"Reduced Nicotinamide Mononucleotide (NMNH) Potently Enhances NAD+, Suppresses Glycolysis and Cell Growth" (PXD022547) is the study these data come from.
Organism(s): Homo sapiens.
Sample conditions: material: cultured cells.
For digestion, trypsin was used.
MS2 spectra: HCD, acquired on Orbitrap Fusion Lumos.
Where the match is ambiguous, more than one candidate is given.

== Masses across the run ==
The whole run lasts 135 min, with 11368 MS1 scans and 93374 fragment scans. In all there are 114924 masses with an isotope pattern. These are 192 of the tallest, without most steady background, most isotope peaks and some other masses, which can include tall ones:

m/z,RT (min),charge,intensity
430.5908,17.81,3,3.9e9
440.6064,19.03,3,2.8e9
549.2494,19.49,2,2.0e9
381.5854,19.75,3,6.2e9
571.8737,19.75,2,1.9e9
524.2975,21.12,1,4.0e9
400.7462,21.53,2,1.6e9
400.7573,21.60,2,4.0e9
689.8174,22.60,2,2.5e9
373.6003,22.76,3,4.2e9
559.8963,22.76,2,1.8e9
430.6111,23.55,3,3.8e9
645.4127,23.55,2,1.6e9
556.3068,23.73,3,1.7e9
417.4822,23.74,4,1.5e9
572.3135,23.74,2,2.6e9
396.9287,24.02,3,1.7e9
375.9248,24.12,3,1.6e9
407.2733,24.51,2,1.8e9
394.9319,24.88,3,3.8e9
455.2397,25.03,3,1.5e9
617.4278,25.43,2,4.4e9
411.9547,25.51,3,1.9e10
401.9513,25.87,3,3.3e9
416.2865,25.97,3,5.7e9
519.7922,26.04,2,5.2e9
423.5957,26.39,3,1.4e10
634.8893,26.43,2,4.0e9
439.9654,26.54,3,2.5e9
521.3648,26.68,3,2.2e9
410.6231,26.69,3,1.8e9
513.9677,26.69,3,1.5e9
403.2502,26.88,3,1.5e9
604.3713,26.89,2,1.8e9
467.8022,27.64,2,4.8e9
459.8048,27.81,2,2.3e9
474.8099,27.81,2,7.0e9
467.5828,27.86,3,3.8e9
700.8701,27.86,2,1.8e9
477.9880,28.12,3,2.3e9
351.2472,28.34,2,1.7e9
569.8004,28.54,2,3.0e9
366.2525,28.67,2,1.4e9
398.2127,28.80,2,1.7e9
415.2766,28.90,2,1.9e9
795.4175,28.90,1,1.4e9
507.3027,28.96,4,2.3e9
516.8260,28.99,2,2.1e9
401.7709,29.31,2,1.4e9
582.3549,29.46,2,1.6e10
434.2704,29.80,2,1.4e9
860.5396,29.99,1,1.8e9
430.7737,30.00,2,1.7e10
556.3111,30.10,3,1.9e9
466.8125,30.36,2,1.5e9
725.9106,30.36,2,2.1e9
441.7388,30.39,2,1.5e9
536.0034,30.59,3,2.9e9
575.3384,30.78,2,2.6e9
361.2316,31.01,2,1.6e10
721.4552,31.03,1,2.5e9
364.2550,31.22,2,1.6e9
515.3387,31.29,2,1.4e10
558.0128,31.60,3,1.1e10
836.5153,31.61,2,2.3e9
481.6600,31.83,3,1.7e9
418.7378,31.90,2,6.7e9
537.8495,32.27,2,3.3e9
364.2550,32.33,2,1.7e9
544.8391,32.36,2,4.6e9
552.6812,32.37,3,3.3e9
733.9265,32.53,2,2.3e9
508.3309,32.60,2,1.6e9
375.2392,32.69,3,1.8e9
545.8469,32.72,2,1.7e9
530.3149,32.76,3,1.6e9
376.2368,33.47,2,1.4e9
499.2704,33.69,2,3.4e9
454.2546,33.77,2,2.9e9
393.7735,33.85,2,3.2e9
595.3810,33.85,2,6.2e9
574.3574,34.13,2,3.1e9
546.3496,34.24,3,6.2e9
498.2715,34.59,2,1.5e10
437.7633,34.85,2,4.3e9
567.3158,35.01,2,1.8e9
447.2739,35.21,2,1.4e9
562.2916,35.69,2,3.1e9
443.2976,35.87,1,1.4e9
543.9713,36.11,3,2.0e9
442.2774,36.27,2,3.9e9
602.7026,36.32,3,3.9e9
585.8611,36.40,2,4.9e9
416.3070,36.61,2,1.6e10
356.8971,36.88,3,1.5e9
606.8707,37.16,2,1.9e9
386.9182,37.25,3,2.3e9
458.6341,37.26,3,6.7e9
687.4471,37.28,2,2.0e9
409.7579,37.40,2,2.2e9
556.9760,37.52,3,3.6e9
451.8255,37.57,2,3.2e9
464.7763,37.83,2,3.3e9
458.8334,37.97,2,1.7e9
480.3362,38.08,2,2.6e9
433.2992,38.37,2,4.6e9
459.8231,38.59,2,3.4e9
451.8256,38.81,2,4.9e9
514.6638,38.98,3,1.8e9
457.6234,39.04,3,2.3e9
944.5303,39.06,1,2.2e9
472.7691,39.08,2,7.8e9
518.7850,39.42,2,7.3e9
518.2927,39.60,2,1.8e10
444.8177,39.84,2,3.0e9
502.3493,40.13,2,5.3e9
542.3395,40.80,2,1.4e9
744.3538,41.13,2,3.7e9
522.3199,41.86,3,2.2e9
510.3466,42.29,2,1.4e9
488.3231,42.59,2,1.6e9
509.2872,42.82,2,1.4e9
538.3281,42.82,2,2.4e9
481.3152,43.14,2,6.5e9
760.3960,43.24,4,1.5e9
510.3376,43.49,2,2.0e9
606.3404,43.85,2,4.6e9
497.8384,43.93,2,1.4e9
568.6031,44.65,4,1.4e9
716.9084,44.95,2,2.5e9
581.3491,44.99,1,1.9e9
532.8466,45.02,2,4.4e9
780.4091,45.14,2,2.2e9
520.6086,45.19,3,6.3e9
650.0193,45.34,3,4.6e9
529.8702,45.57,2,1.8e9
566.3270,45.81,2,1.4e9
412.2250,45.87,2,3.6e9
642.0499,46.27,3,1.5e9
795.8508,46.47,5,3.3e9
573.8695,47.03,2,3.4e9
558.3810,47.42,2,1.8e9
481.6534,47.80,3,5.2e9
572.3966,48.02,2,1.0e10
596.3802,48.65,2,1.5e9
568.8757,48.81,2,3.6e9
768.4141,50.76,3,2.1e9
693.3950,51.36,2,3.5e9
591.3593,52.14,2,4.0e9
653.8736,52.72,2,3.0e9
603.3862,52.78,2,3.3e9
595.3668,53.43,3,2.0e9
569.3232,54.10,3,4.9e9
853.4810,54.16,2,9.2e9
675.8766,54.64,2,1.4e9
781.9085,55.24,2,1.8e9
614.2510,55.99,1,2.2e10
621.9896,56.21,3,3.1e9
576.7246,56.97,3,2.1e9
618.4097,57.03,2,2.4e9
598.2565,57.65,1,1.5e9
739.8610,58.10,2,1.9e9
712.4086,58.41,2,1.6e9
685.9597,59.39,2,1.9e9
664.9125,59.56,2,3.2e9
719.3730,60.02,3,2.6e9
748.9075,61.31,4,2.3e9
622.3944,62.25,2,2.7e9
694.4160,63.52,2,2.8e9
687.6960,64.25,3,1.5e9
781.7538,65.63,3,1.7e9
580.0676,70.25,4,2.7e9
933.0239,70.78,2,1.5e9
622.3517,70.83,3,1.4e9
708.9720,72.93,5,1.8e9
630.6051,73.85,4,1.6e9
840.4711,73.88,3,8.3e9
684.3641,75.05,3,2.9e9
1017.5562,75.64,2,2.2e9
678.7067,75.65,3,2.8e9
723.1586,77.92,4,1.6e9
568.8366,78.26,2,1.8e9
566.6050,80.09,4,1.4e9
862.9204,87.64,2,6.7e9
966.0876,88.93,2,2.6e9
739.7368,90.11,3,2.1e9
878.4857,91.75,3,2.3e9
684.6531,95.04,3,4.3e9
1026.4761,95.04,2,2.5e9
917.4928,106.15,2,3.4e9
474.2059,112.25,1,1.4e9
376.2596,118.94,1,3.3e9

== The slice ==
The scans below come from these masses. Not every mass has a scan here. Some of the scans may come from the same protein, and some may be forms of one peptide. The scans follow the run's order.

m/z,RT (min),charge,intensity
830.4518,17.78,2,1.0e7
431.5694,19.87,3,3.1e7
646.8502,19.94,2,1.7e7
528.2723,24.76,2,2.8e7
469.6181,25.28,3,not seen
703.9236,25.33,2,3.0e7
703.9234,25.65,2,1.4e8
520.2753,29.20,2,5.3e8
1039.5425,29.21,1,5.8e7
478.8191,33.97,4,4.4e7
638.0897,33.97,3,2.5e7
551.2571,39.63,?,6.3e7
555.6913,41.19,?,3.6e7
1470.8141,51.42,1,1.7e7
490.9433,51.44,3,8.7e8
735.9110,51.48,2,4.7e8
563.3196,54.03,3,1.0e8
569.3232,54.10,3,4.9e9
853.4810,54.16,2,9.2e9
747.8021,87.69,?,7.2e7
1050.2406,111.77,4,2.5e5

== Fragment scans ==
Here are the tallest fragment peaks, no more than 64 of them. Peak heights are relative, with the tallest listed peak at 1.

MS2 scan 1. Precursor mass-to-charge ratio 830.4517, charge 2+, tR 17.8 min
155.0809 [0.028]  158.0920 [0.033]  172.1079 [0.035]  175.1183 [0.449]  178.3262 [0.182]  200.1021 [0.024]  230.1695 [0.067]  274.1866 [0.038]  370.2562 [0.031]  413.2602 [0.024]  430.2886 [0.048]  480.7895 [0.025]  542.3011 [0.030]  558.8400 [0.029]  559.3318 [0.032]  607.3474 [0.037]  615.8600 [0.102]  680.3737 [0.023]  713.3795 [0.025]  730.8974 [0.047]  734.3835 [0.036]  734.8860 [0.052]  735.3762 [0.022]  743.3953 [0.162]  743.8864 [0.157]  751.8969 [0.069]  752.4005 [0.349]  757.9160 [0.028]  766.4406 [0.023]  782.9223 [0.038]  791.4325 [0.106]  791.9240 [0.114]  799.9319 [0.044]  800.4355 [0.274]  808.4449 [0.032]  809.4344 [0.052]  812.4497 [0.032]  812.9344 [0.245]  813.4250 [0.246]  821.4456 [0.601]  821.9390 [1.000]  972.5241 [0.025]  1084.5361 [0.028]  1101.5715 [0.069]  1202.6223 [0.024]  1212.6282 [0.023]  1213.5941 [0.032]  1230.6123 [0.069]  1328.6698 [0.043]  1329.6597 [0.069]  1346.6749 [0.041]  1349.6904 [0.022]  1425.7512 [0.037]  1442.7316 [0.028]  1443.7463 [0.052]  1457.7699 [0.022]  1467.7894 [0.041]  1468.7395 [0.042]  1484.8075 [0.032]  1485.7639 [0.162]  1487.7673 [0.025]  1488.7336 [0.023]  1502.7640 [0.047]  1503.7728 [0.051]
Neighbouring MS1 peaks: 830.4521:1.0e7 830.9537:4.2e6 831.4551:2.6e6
Candidate: QATENAK[TMT6plex]EEVRR (very high, 99%)
Protein: Elongation factor 1-gamma (EEF1G, P26641)
Ions assigned: 158.09 y1-NH3, 172.11 a2, 175.12 y1, 200.10 b2, 230.17 intact tag, 413.26 y3-NH3, 430.29 y3, 542.30 y4-NH3, 558.84 y7++, 559.33 y4, 607.35 y8-NH3++, 615.86 y8++, 680.37 y9++, 730.90 y10++, 734.38 b11-H2O++, 734.89 b11-NH3++, 743.40 b11++, 757.92 y11-NH3++, 821.45 prec-H2O++, 821.94 prec-NH3++, 972.52 b7, 1084.54 b8-NH3, 1101.57 b8, 1202.62 a9, 1212.63 b9-H2O, 1213.59 b9-NH3, 1230.61 b9, 1329.66 b10, 1467.79 b11-H2O, 1468.74 b11-NH3, 1485.76 b11

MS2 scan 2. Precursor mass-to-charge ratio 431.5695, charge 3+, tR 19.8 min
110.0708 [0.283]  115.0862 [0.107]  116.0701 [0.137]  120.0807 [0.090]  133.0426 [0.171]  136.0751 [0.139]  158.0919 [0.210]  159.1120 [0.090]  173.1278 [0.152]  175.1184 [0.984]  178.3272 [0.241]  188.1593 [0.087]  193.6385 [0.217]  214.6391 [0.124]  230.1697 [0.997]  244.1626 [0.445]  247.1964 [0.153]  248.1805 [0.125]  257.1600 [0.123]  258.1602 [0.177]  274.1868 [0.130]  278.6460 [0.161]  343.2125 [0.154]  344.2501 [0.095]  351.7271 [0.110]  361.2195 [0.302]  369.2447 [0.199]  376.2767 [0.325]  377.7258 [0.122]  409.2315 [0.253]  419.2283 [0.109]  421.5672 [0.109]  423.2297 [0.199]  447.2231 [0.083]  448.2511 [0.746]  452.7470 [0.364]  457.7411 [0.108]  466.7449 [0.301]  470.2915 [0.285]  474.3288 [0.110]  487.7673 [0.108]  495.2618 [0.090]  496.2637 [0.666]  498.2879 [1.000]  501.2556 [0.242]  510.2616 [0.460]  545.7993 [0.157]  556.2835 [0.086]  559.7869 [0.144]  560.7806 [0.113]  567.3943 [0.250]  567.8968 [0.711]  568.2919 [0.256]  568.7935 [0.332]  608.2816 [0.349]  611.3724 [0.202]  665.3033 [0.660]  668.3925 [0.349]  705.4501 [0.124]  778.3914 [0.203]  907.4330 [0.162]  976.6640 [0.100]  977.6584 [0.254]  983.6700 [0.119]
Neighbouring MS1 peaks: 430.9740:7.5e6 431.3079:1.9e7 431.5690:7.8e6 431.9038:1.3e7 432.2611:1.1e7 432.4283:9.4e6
Candidate: [TMT6plex]-RELGC[Carbamidomethyl]SSVR (very high, 99%)
Protein: Ketosamine-3-kinase (FN3KRP, Q9HA64)
Ions assigned: 133.04 C(cam) immonium, 158.09 y1-NH3, 175.12 y1, 193.64 b1++, 230.17 intact tag, 257.16 y2-NH3, 258.16 b2++, 274.19 y2, 343.21 b4++, 361.22 y3, 423.23 b5++, 448.25 y4, 457.74 b6-H2O++, 466.74 b6++, 498.29 b2-NH3, 501.26 b7-H2O++, 510.26 b7++, 608.28 y5, 611.37 b3-NH3, 665.30 y6, 668.39 b4-NH3, 778.39 y7, 907.43 y8

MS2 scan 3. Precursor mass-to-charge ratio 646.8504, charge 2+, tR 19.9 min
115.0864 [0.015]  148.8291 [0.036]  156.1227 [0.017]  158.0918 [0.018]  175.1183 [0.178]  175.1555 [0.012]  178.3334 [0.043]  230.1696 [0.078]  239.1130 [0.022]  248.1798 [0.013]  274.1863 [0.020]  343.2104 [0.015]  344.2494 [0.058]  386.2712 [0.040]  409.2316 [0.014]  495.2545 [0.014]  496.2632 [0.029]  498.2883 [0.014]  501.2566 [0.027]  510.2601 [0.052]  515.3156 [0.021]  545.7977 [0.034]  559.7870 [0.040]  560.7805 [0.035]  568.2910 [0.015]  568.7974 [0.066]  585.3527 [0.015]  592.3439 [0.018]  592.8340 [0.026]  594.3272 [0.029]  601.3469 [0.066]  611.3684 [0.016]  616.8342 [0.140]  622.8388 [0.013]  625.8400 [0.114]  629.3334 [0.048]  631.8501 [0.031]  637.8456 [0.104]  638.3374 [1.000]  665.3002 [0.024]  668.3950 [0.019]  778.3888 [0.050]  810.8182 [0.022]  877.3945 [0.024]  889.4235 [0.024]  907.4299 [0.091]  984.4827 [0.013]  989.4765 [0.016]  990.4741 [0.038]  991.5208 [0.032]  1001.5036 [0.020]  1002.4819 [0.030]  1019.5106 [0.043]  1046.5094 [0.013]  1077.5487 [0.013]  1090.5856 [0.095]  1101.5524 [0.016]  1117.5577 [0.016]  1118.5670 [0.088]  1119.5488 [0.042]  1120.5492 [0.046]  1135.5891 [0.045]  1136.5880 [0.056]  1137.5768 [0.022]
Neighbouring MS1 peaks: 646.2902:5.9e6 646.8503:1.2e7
Same neutral mass as scan 2, at another charge and at about the same time. Recurring here: that scan's b4++, b7++, y1, y2, y6, y7 and y8.
Candidate: [TMT6plex]-RELGC[Carbamidomethyl]SSVR (very high, 99%)
Protein: Ketosamine-3-kinase (FN3KRP, Q9HA64)
Ions assigned: 158.09 y1-NH3, 175.12 y1, 230.17 intact tag, 274.19 y2, 343.21 b4++, 386.27 b1, 498.29 b2-NH3, 501.26 b7-H2O++, 510.26 b7++, 515.32 b2, 559.79 b8++, 611.37 b3-NH3, 637.85 prec-H2O++, 638.34 prec-NH3++, 665.30 y6, 668.40 b4-NH3, 778.39 y7, 889.42 y8-H2O, 907.43 y8, 991.52 a7, 1001.50 b7-H2O, 1002.48 b7-NH3, 1019.51 b7, 1090.59 a8, 1101.55 b8-NH3, 1118.57 b8

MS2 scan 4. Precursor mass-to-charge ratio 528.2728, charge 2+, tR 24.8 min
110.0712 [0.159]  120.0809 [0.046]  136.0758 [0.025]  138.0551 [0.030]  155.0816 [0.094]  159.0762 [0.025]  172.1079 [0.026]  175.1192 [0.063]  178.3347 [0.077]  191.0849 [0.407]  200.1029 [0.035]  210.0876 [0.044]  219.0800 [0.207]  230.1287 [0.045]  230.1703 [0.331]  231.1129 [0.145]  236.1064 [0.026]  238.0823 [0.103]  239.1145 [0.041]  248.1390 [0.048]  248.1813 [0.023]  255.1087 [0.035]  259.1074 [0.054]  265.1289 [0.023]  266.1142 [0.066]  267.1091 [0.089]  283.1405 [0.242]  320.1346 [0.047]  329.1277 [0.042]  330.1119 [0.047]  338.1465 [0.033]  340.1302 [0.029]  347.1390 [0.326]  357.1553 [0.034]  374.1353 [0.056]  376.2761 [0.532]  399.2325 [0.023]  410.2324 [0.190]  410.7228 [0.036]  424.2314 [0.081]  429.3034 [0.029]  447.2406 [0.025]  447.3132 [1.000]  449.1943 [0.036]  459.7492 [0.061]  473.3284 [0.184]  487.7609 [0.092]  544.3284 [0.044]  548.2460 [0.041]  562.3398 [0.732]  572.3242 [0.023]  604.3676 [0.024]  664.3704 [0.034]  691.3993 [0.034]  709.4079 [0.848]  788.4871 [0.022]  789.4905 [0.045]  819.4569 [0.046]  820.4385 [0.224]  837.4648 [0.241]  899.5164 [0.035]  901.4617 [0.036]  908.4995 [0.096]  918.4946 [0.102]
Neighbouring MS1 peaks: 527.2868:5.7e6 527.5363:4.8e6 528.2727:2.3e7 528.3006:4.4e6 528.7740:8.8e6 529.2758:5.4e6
Candidate: M[Oxidation]AQFDAK[TMT6plex] (very high, 99%)
Protein: Elongation factor 1-gamma (EEF1G, P26641)
Ions assigned: 120.08 F immonium, 155.08 b2-CH4SO, 172.11 AQ-CO internal, 191.08 a2, 200.10 AQ internal, 219.08 b2, 230.17 intact tag, 283.14 b3-CH4SO, 329.13 b3-H2O, 330.11 b3-NH3, 347.14 b3, 376.28 y1, 410.23 y5-H2O++, 410.72 y5-NH3++, 429.30 y2-H2O, 447.31 y2, 544.33 y3-H2O, 562.34 y3, 691.40 y4-H2O, 709.41 y4, 819.46 y5-H2O, 820.44 y5-NH3, 837.46 y5, 908.50 y6

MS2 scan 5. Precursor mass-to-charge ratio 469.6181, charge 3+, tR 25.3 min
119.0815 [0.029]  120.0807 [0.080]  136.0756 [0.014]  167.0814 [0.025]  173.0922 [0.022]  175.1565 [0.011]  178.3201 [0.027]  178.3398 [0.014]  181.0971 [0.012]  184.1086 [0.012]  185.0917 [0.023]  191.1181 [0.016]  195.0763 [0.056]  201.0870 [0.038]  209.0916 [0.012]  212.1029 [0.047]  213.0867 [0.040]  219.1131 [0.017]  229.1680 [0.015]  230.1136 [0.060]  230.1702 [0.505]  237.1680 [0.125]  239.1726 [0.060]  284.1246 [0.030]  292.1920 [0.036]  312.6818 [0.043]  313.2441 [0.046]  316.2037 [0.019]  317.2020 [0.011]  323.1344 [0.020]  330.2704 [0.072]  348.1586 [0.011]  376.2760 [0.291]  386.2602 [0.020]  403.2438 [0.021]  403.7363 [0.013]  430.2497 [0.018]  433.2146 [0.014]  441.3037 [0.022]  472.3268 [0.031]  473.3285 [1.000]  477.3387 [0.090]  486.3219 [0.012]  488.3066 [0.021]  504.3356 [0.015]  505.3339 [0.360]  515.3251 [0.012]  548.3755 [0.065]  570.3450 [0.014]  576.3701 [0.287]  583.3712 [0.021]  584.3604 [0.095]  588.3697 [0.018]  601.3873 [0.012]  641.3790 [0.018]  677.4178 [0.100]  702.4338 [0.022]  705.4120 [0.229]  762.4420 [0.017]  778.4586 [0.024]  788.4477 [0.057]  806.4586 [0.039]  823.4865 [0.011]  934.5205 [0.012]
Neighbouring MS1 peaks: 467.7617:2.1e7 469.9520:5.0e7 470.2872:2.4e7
Candidate: K[TMT6plex]FAETQPK[TMT6plex] (high, 85%)
Protein: Elongation factor 1-gamma (EEF1G, P26641)
Ions assigned: 120.08 F immonium, 173.09 AE-CO internal, 191.12 FA-CO internal, 201.09 AE internal, 212.10 TQ-H2O internal, 219.11 FA internal, 230.11 TQ internal, 230.17 intact tag, 237.17 y2++, 330.27 a1, 376.28 y1, 403.74 b5++, 473.33 y2, 477.34 a2, 488.31 b2-NH3, 505.33 b2, 548.38 a3, 576.37 b3, 584.36 y3-NH3, 601.39 y3, 677.42 a4, 702.43 y4, 705.41 b4, 788.45 b5-H2O, 806.46 b5, 934.52 b6

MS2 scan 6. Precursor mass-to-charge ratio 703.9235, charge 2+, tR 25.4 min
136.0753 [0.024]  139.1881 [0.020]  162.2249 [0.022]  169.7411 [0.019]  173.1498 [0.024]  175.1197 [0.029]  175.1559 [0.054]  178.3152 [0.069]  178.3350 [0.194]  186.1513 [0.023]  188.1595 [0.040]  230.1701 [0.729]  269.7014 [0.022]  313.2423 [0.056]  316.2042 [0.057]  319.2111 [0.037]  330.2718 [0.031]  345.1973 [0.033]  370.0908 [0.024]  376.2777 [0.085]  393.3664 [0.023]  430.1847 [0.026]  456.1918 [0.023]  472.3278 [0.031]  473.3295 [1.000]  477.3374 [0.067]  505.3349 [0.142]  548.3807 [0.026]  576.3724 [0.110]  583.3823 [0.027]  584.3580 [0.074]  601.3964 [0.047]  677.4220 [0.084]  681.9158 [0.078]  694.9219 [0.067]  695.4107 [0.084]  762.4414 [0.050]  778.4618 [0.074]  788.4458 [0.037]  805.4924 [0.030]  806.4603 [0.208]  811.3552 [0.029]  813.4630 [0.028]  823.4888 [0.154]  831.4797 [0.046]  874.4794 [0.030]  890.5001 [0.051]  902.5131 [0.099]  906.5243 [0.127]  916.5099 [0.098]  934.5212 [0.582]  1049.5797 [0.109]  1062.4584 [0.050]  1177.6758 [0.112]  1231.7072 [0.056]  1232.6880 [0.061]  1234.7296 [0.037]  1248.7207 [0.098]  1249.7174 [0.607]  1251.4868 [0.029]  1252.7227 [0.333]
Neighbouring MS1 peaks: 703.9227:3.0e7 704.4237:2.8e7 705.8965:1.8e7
Same neutral mass as scan 5, in a different charge state and at about the same time. Recurring here: scan 5's b2, b3, b5, b6, y1 and y2.
Candidate: K[TMT6plex]FAETQPK[TMT6plex] (moderate, 75%) / [TMT6plex]-KFAETQPK[TMT6plex] (very low, 10%)
Positional isomers that this scan does not fully resolve.
Protein: Elongation factor 1-gamma (EEF1G, P26641)
Ions assigned for the leading candidate: 230.17 intact tag, 330.27 a1, 376.28 y1, 473.33 y2, 477.34 a2, 505.33 b2, 548.38 a3, 576.37 b3, 583.38 y3-H2O, 584.36 y3-NH3, 694.92 prec-H2O++, 695.41 prec-NH3++, 788.45 b5-H2O, 806.46 b5, 813.46 y5-H2O, 831.48 y5, 902.51 y6, 906.52 a6, 916.51 b6-H2O, 934.52 b6, 1049.58 y7

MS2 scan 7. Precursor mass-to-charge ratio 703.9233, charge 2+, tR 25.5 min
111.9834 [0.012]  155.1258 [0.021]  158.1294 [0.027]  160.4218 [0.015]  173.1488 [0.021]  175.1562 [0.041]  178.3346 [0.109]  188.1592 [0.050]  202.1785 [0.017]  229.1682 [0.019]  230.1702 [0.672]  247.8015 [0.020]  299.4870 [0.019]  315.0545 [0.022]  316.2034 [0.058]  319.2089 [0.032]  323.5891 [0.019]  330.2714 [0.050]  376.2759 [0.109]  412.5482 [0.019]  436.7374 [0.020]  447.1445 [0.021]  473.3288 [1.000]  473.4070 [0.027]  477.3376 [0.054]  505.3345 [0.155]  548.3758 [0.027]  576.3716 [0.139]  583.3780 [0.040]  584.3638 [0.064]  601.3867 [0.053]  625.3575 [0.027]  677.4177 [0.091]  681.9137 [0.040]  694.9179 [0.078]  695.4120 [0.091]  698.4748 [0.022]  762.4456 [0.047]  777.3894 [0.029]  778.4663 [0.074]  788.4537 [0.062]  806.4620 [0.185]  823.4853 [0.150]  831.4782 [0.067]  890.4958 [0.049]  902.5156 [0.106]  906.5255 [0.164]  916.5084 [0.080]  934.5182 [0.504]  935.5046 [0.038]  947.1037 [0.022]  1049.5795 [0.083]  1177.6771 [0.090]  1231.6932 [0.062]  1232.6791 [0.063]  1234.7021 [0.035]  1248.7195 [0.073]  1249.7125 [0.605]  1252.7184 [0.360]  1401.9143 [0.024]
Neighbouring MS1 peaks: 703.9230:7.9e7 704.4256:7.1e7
The same neutral mass as scan 5, at another charge and at about the same time. The peaks in common include that scan's b2, b3, b5, b6, y1, y2 and y3.
Candidate: K[TMT6plex]FAETQPK[TMT6plex] (moderate, 75%) / [TMT6plex]-KFAETQPK[TMT6plex] (very low, 10%)
Positional isomers that this scan does not fully resolve.
Protein: Elongation factor 1-gamma (EEF1G, P26641)
Ions assigned for the leading candidate: 230.17 intact tag, 330.27 a1, 376.28 y1, 473.33 y2, 477.34 a2, 505.33 b2, 548.38 a3, 576.37 b3, 583.38 y3-H2O, 584.36 y3-NH3, 601.39 y3, 694.92 prec-H2O++, 695.41 prec-NH3++, 778.47 a5, 788.45 b5-H2O, 806.46 b5, 831.48 y5, 902.52 y6, 906.53 a6, 916.51 b6-H2O, 934.52 b6, 1049.58 y7

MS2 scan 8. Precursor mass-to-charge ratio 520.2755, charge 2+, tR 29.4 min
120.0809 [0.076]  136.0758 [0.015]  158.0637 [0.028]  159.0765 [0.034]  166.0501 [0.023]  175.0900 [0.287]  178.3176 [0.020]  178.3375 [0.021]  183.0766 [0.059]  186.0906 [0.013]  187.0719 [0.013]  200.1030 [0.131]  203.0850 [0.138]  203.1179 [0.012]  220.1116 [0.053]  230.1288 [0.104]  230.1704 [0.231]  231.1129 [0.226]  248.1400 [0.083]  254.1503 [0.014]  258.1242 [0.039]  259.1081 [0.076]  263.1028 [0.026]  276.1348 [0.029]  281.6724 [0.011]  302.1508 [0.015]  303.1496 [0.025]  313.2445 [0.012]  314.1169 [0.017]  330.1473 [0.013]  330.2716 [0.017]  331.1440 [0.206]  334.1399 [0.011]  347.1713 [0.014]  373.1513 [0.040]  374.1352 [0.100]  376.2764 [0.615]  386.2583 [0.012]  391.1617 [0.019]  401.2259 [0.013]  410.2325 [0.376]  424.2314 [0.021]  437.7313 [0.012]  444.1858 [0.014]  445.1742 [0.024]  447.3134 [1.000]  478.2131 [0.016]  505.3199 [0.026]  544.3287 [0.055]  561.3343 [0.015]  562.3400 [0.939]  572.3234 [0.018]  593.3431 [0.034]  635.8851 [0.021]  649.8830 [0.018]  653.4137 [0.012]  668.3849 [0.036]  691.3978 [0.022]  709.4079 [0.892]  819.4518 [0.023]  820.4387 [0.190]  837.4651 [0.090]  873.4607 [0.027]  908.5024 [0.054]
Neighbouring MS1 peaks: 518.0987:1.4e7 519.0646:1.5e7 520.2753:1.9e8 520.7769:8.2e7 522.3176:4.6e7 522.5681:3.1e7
Relative to scan 4, this peptide measures about 15.99 Da lighter. Shared peaks include scan 4's y1, y2, y3, y4, y5 and y6. Shifted by that mass: scan 4's b2 to 203.09, b3 to 331.14.
Candidate: MAQFDAK[TMT6plex] (very high, 99%)
Protein: Elongation factor 1-gamma (EEF1G, P26641)
Ions assigned: 120.08 F immonium, 159.08 DA-CO internal, 175.09 a2, 187.07 DA internal, 200.10 AQ internal, 203.09 b2, 230.17 intact tag, 248.14 QF-CO internal, 263.10 FD internal, 276.13 QF internal, 303.15 a3, 314.12 b3-NH3, 331.14 b3, 334.14 FDA internal, 347.17 AQF internal, 376.28 y1, 391.16 QFD internal, 410.23 y5-H2O++, 447.31 y2, 478.21 b4, 544.33 y3-H2O, 562.34 y3, 691.40 y4-H2O, 709.41 y4, 819.45 y5-H2O, 820.44 y5-NH3, 837.47 y5, 908.50 y6

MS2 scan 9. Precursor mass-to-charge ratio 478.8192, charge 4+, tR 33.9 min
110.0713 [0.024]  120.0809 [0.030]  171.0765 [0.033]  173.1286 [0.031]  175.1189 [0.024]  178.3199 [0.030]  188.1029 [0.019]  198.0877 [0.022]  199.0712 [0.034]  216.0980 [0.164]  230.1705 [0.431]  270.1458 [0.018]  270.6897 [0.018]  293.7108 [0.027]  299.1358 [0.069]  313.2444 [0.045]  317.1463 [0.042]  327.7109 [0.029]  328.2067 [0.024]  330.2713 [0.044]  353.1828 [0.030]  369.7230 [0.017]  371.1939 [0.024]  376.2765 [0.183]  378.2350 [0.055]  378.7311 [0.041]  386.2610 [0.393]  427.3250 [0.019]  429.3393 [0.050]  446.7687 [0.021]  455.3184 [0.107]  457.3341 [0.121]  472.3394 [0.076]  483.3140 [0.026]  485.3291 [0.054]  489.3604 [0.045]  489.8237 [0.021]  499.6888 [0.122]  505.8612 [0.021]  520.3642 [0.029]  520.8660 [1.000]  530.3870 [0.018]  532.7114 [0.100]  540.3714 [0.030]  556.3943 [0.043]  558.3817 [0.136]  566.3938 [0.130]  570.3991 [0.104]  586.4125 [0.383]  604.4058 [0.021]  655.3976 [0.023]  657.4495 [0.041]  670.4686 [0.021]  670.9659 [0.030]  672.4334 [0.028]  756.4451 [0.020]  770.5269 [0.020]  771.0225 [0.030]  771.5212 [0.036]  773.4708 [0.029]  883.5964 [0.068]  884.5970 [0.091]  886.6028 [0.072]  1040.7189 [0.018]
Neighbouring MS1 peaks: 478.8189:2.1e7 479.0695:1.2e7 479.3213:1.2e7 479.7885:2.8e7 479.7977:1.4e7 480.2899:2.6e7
Candidate: TNTVK[TMT6plex]VPK[TMT6plex]PIK[TMT6plex] (very high, 99%)
Protein: Ketosamine-3-kinase (FN3KRP, Q9HA64)
Ions assigned: 188.10 a2, 198.09 b2-H2O, 199.07 b2-NH3, 216.10 b2, 230.17 intact tag, 293.71 y3++, 299.14 b3-H2O, 317.15 b3, 376.28 y1, 378.24 b5-H2O++, 378.73 b5-NH3++, 427.33 PK[TMT6plex]-CO internal, 429.34 VK[TMT6plex]-CO internal, 455.32 PK[TMT6plex] internal, 457.33 VK[TMT6plex] internal, 472.34 y4++, 489.36 y2, 499.69 y7+++, 520.87 y5++, 532.71 y8+++, 540.37 TVK[TMT6plex]-H2O internal, 558.38 TVK[TMT6plex] internal, 566.39 y9+++, 570.40 y6++, 586.41 y3, 604.41 y10+++, 657.45 TVK[TMT6plex]V internal, 756.45 b5-NH3, 773.47 b5, 1040.72 y5

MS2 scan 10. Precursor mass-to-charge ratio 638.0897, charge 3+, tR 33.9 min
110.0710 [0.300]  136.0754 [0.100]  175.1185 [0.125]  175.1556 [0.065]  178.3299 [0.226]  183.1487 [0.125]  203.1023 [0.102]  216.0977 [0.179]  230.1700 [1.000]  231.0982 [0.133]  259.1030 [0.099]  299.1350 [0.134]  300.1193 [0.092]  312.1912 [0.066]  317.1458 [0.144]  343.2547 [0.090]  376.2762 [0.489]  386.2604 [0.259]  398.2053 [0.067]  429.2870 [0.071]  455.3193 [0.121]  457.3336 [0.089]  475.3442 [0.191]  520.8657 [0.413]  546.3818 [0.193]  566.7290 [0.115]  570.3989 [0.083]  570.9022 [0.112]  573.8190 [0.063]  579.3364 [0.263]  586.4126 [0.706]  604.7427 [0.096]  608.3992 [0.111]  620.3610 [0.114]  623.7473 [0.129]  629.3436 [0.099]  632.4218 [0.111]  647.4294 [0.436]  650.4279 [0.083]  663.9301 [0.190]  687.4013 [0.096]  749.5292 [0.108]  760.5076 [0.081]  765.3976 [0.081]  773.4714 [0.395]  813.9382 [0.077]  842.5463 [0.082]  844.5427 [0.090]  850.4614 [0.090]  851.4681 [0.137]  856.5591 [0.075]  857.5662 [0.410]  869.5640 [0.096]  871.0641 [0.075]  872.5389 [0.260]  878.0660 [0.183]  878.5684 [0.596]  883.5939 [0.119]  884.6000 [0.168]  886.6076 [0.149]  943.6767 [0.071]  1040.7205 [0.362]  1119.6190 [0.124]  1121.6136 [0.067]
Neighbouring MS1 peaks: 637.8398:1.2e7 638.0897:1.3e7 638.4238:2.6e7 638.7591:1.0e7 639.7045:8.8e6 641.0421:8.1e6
Same neutral mass as scan 9, at another charge and at about the same time. Recurring here: scan 9's b2, b3, b5, y1, y3, y5, y5++ and y6++.
Candidate: TNTVK[TMT6plex]VPK[TMT6plex]PIK[TMT6plex] (very high, 99%)
Protein: Ketosamine-3-kinase (FN3KRP, Q9HA64)
Ions assigned: 216.10 b2, 230.17 intact tag, 299.14 b3-H2O, 300.12 b3-NH3, 317.15 b3, 376.28 y1, 398.21 b4-H2O, 520.87 y5++, 570.40 y6++, 570.90 y6++ 13C, 586.41 y3, 663.93 b8++, 773.47 b5, 844.54 a6, 872.54 b6, 943.68 y4, 1040.72 y5

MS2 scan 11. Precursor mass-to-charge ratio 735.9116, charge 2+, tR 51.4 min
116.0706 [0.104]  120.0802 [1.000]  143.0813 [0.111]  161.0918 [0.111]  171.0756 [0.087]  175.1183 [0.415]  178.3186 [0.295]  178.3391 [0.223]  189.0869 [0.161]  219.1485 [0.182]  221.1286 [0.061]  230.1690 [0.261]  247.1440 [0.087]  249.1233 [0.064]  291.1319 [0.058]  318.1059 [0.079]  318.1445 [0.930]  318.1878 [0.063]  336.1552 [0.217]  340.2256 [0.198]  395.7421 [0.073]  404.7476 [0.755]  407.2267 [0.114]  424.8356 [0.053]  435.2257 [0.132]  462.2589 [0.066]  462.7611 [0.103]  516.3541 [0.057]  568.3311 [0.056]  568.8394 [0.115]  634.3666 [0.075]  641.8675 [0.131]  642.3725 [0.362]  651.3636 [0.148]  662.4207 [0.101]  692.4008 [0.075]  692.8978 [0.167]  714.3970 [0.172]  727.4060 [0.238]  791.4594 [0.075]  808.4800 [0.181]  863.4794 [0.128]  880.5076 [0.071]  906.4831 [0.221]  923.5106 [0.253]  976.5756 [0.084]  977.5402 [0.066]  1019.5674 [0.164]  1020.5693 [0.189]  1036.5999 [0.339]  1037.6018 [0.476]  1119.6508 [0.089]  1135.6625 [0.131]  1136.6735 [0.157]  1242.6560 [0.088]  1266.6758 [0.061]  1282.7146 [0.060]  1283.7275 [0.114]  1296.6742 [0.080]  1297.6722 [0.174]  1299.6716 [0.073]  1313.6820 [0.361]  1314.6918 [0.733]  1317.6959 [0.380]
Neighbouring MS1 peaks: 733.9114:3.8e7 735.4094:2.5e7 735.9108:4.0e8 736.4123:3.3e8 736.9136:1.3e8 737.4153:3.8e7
Candidate: STFVLDEFK[TMT6plex]R (very high, 99%)
Protein: Elongation factor 1-gamma (EEF1G, P26641)
Ions assigned: 120.08 F immonium, 161.09 a2, 171.08 b2-H2O, 175.12 y1, 189.09 b2, 219.15 FV-CO internal, 221.13 TF-CO internal, 230.17 intact tag, 247.14 FV internal, 249.12 TF internal, 318.14 b3-H2O, 336.16 b3, 407.23 a4, 435.23 b4, 462.26 y5++, 568.33 y7++, 641.87 y8++, 662.42 y3-NH3, 692.40 y9++, 727.41 prec-NH3++, 791.46 y4-NH3, 808.48 y4, 906.48 y5-NH3, 923.51 y5, 1019.57 y6-NH3, 1020.57 y6-NH3 13C, 1036.60 y6, 1135.66 y7, 1136.67 y7 13C, 1282.71 y8

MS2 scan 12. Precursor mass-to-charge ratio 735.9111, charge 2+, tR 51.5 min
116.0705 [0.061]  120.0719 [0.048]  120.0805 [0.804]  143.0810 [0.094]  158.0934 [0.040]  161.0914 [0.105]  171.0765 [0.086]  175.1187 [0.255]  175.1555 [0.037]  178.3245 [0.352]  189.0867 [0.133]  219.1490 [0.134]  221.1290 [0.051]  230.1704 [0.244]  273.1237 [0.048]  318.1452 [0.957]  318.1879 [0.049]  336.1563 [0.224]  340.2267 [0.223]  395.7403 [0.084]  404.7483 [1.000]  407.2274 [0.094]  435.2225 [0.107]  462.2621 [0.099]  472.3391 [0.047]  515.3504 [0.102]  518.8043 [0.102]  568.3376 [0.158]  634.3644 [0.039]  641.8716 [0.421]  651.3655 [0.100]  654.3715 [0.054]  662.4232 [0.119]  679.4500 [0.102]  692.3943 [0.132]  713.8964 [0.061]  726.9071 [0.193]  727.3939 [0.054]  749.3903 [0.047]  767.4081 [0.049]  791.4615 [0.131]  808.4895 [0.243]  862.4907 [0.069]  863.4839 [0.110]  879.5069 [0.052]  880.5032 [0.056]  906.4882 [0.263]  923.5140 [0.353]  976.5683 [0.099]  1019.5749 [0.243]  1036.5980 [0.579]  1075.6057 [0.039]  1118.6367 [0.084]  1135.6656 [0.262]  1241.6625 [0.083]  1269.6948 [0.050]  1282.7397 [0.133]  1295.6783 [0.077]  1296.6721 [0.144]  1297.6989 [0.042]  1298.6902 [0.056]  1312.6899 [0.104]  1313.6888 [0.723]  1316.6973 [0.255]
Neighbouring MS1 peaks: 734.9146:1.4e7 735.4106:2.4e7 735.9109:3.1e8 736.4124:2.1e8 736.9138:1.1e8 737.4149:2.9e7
Same precursor as scan 11 and at about the same time. The peaks in common include scan 11's y5, y5++, y6, y7, y7++, y8, y8++ and y9++.
Candidate: STFVLDEFK[TMT6plex]R (very high, 99%)
Protein: Elongation factor 1-gamma (EEF1G, P26641)
Ions assigned: 120.08 F immonium, 158.09 y1-NH3, 161.09 a2, 171.08 b2-H2O, 175.12 y1, 189.09 b2, 230.17 intact tag, 318.15 b3-H2O, 336.16 b3, 407.23 a4, 435.22 b4, 462.26 y5++, 515.35 y2-NH3, 518.80 y6++, 568.34 y7++, 641.87 y8++, 662.42 y3-NH3, 679.45 y3, 692.39 y9++, 726.91 prec-H2O++, 727.39 prec-NH3++, 791.46 y4-NH3, 808.49 y4, 906.49 y5-NH3, 923.51 y5, 1019.57 y6-NH3, 1036.60 y6, 1118.64 y7-NH3, 1135.67 y7, 1282.74 y8

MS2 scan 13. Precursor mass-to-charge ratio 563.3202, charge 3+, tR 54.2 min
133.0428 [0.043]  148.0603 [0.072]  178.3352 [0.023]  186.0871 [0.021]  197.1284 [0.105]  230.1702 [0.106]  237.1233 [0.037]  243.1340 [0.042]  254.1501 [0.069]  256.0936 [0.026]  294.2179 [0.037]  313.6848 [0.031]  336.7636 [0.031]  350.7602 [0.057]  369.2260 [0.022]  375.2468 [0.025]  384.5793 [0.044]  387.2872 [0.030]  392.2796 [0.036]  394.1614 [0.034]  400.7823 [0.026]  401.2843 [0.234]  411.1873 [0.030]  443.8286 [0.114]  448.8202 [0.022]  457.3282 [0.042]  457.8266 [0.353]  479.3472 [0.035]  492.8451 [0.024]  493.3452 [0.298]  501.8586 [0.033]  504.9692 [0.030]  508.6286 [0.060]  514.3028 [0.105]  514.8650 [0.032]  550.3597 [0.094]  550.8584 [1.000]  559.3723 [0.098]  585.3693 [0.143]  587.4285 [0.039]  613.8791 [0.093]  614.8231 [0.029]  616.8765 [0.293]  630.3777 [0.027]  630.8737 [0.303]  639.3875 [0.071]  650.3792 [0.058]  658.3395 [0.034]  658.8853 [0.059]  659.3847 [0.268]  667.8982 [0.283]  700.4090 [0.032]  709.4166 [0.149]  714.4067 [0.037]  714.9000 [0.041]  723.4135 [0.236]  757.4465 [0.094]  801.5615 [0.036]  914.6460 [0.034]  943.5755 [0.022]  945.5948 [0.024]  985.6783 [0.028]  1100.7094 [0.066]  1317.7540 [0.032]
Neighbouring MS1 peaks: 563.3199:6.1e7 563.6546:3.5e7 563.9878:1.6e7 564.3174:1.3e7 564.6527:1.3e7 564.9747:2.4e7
Candidate: [TMT6plex]-K[TMT6plex]ITIADC[Carbamidomethyl]GQLE[Dehydrated] (low, 60%)
Protein: Peptidyl-prolyl cis-trans isomerase A (PPIA, P62937), if the peptide is right
Ions assigned: 133.04 C(cam) immonium, 186.09 GQ internal, 230.17 intact tag, 243.13 y2, 294.22 b1++, 350.76 b2++, 392.28 b3-H2O++, 401.28 b3++, 411.19 y4-NH3, 448.82 b4-H2O++, 457.83 b4++, 493.35 b5++, 550.86 b6++, 587.43 b1, 630.87 b7++, 650.38 b8-H2O++, 659.38 b8++, 714.41 b9-H2O++, 714.90 b9-NH3++, 723.41 b9++, 801.56 b3, 914.65 b4, 985.68 b5, 1100.71 b6, 1317.75 b8

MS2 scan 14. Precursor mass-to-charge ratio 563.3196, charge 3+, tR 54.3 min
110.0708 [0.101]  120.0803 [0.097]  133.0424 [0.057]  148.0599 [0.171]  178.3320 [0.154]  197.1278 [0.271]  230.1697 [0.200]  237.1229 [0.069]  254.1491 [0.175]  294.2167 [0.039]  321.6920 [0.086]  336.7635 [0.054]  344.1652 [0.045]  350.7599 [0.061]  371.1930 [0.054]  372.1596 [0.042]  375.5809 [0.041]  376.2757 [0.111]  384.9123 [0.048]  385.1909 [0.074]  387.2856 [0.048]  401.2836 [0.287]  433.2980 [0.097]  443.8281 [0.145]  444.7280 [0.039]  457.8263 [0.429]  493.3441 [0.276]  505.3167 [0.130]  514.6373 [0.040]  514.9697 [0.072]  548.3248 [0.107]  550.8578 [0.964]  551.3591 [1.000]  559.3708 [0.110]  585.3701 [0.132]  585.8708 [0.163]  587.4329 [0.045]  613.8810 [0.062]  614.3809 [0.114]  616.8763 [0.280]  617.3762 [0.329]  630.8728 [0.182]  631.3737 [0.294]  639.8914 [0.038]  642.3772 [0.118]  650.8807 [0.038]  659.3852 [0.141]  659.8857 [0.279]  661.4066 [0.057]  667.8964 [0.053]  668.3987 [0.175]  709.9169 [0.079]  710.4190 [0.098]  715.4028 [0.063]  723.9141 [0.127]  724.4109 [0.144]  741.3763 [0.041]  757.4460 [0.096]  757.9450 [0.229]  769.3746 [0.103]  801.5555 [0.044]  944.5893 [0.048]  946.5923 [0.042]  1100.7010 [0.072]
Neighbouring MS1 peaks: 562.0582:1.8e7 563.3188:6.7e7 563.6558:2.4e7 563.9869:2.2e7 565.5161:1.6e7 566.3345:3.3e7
Candidate: [TMT6plex]-K[TMT6plex]ITIADC[Carbamidomethyl]GQLE[Dehydrated] (low, 45%)
Protein: Peptidyl-prolyl cis-trans isomerase A (PPIA, P62937), if the peptide is right
Ions assigned: 133.04 C(cam) immonium, 230.17 intact tag, 294.22 b1++, 350.76 b2++, 371.19 y3, 401.28 b3++, 457.83 b4++, 493.34 b5++, 550.86 b6++, 551.36 b6++ 13C, 587.43 b1, 630.87 b7++, 659.39 b8++, 801.56 b3, 1100.70 b6

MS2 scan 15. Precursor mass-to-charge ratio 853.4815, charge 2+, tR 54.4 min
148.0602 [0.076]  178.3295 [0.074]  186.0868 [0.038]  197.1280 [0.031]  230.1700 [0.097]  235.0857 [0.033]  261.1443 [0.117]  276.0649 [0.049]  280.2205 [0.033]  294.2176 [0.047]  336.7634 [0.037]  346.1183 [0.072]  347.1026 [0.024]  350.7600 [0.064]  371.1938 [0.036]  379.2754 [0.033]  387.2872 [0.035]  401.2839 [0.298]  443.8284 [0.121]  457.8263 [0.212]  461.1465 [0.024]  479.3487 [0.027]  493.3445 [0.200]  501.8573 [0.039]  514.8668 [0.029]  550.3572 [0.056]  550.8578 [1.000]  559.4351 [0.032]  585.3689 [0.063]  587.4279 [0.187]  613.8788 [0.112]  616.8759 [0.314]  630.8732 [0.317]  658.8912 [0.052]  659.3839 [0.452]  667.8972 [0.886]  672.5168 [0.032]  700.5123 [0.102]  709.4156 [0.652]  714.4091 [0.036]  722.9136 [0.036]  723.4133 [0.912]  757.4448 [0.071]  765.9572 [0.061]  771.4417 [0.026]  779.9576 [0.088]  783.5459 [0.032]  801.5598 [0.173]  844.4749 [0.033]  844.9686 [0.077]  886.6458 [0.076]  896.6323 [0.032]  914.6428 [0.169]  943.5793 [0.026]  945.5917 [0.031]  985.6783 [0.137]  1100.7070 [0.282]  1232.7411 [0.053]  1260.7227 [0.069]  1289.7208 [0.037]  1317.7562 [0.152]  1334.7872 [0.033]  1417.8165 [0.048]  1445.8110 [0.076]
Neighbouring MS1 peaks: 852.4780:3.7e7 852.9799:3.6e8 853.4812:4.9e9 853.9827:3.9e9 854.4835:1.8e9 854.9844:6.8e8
Candidate: [TMT6plex]-K[TMT6plex]ITIADC[Carbamidomethyl]GQLE (very high, 99%)
Protein: Peptidyl-prolyl cis-trans isomerase A (PPIA, P62937)
Ions assigned: 148.06 y1, 186.09 GQ internal, 230.17 intact tag, 261.14 y2, 276.06 DC[Carbamidomethyl] internal, 346.12 C[Carbamidomethyl]GQ internal, 347.10 ADC[Carbamidomethyl] internal, 371.19 y3-H2O, 461.15 DC[Carbamidomethyl]GQ internal, 493.34 b5++, 550.86 b6++, 559.44 a1, 587.43 b1, 630.87 b7++, 659.38 b8++, 672.52 a2, 700.51 b2, 714.41 b9-H2O++, 723.41 b9++, 771.44 b10-NH3++, 779.96 b10++, 783.55 b3-H2O, 801.56 b3, 844.47 prec-H2O++, 844.97 prec-NH3++, 886.65 a4, 896.63 b4-H2O, 914.64 b4, 985.68 b5, 1100.71 b6, 1317.76 b8, 1417.82 a9, 1445.81 b9

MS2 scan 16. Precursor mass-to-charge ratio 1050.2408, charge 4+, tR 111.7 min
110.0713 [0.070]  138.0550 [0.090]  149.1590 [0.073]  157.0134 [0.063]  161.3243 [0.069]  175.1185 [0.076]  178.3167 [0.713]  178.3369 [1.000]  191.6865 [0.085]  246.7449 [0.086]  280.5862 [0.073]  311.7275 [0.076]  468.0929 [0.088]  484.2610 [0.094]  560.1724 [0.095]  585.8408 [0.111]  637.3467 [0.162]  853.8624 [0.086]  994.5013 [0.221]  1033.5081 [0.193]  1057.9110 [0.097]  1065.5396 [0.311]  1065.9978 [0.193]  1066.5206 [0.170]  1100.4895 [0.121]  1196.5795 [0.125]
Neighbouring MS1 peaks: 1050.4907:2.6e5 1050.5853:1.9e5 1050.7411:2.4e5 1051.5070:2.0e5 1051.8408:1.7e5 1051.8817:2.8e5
Candidate: no reliable match

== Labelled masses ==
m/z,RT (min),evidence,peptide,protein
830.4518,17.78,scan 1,QATENAK[TMT6plex]EEVRR,EEF1G
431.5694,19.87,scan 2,[TMT6plex]-RELGC[Carbamidomethyl]SSVR,FN3KRP
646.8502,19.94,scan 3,[TMT6plex]-RELGC[Carbamidomethyl]SSVR,FN3KRP
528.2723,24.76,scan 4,M[Oxidation]AQFDAK[TMT6plex],EEF1G
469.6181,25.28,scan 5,K[TMT6plex]FAETQPK[TMT6plex],EEF1G
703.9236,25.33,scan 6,K[TMT6plex]FAETQPK[TMT6plex] (site uncertain),EEF1G
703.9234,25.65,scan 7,K[TMT6plex]FAETQPK[TMT6plex] (site uncertain),EEF1G
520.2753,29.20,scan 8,MAQFDAK[TMT6plex],EEF1G
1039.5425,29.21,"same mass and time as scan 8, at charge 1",MAQFDAK[TMT6plex],EEF1G
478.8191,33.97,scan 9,TNTVK[TMT6plex]VPK[TMT6plex]PIK[TMT6plex],FN3KRP
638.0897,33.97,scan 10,TNTVK[TMT6plex]VPK[TMT6plex]PIK[TMT6plex],FN3KRP
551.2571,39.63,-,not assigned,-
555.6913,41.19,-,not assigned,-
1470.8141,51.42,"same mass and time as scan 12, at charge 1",STFVLDEFK[TMT6plex]R,EEF1G
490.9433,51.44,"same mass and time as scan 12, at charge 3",STFVLDEFK[TMT6plex]R,EEF1G
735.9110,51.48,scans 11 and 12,STFVLDEFK[TMT6plex]R,EEF1G
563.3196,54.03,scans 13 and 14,[TMT6plex]-K[TMT6plex]ITIADC[Carbamidomethyl]GQLE[Dehydrated] (uncertain),"PPIA, if the peptide is right"
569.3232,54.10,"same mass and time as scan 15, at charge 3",[TMT6plex]-K[TMT6plex]ITIADC[Carbamidomethyl]GQLE,PPIA
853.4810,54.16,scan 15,[TMT6plex]-K[TMT6plex]ITIADC[Carbamidomethyl]GQLE,PPIA
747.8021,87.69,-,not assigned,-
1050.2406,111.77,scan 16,not assigned,-

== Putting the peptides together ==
- Scans 1, 4, 5, 6, 7, 8, 11 and 12: 4 peptides of Elongation factor 1-gamma (EEF1G, P26641). These scans cover residues 126-137, 213-227 and 286-295 of its 437 residues.
- Scans 2, 3, 9 and 10: 2 peptides of Ketosamine-3-kinase (FN3KRP, Q9HA64). These scans cover residues 7-15 and 65-75 of its 309 residues.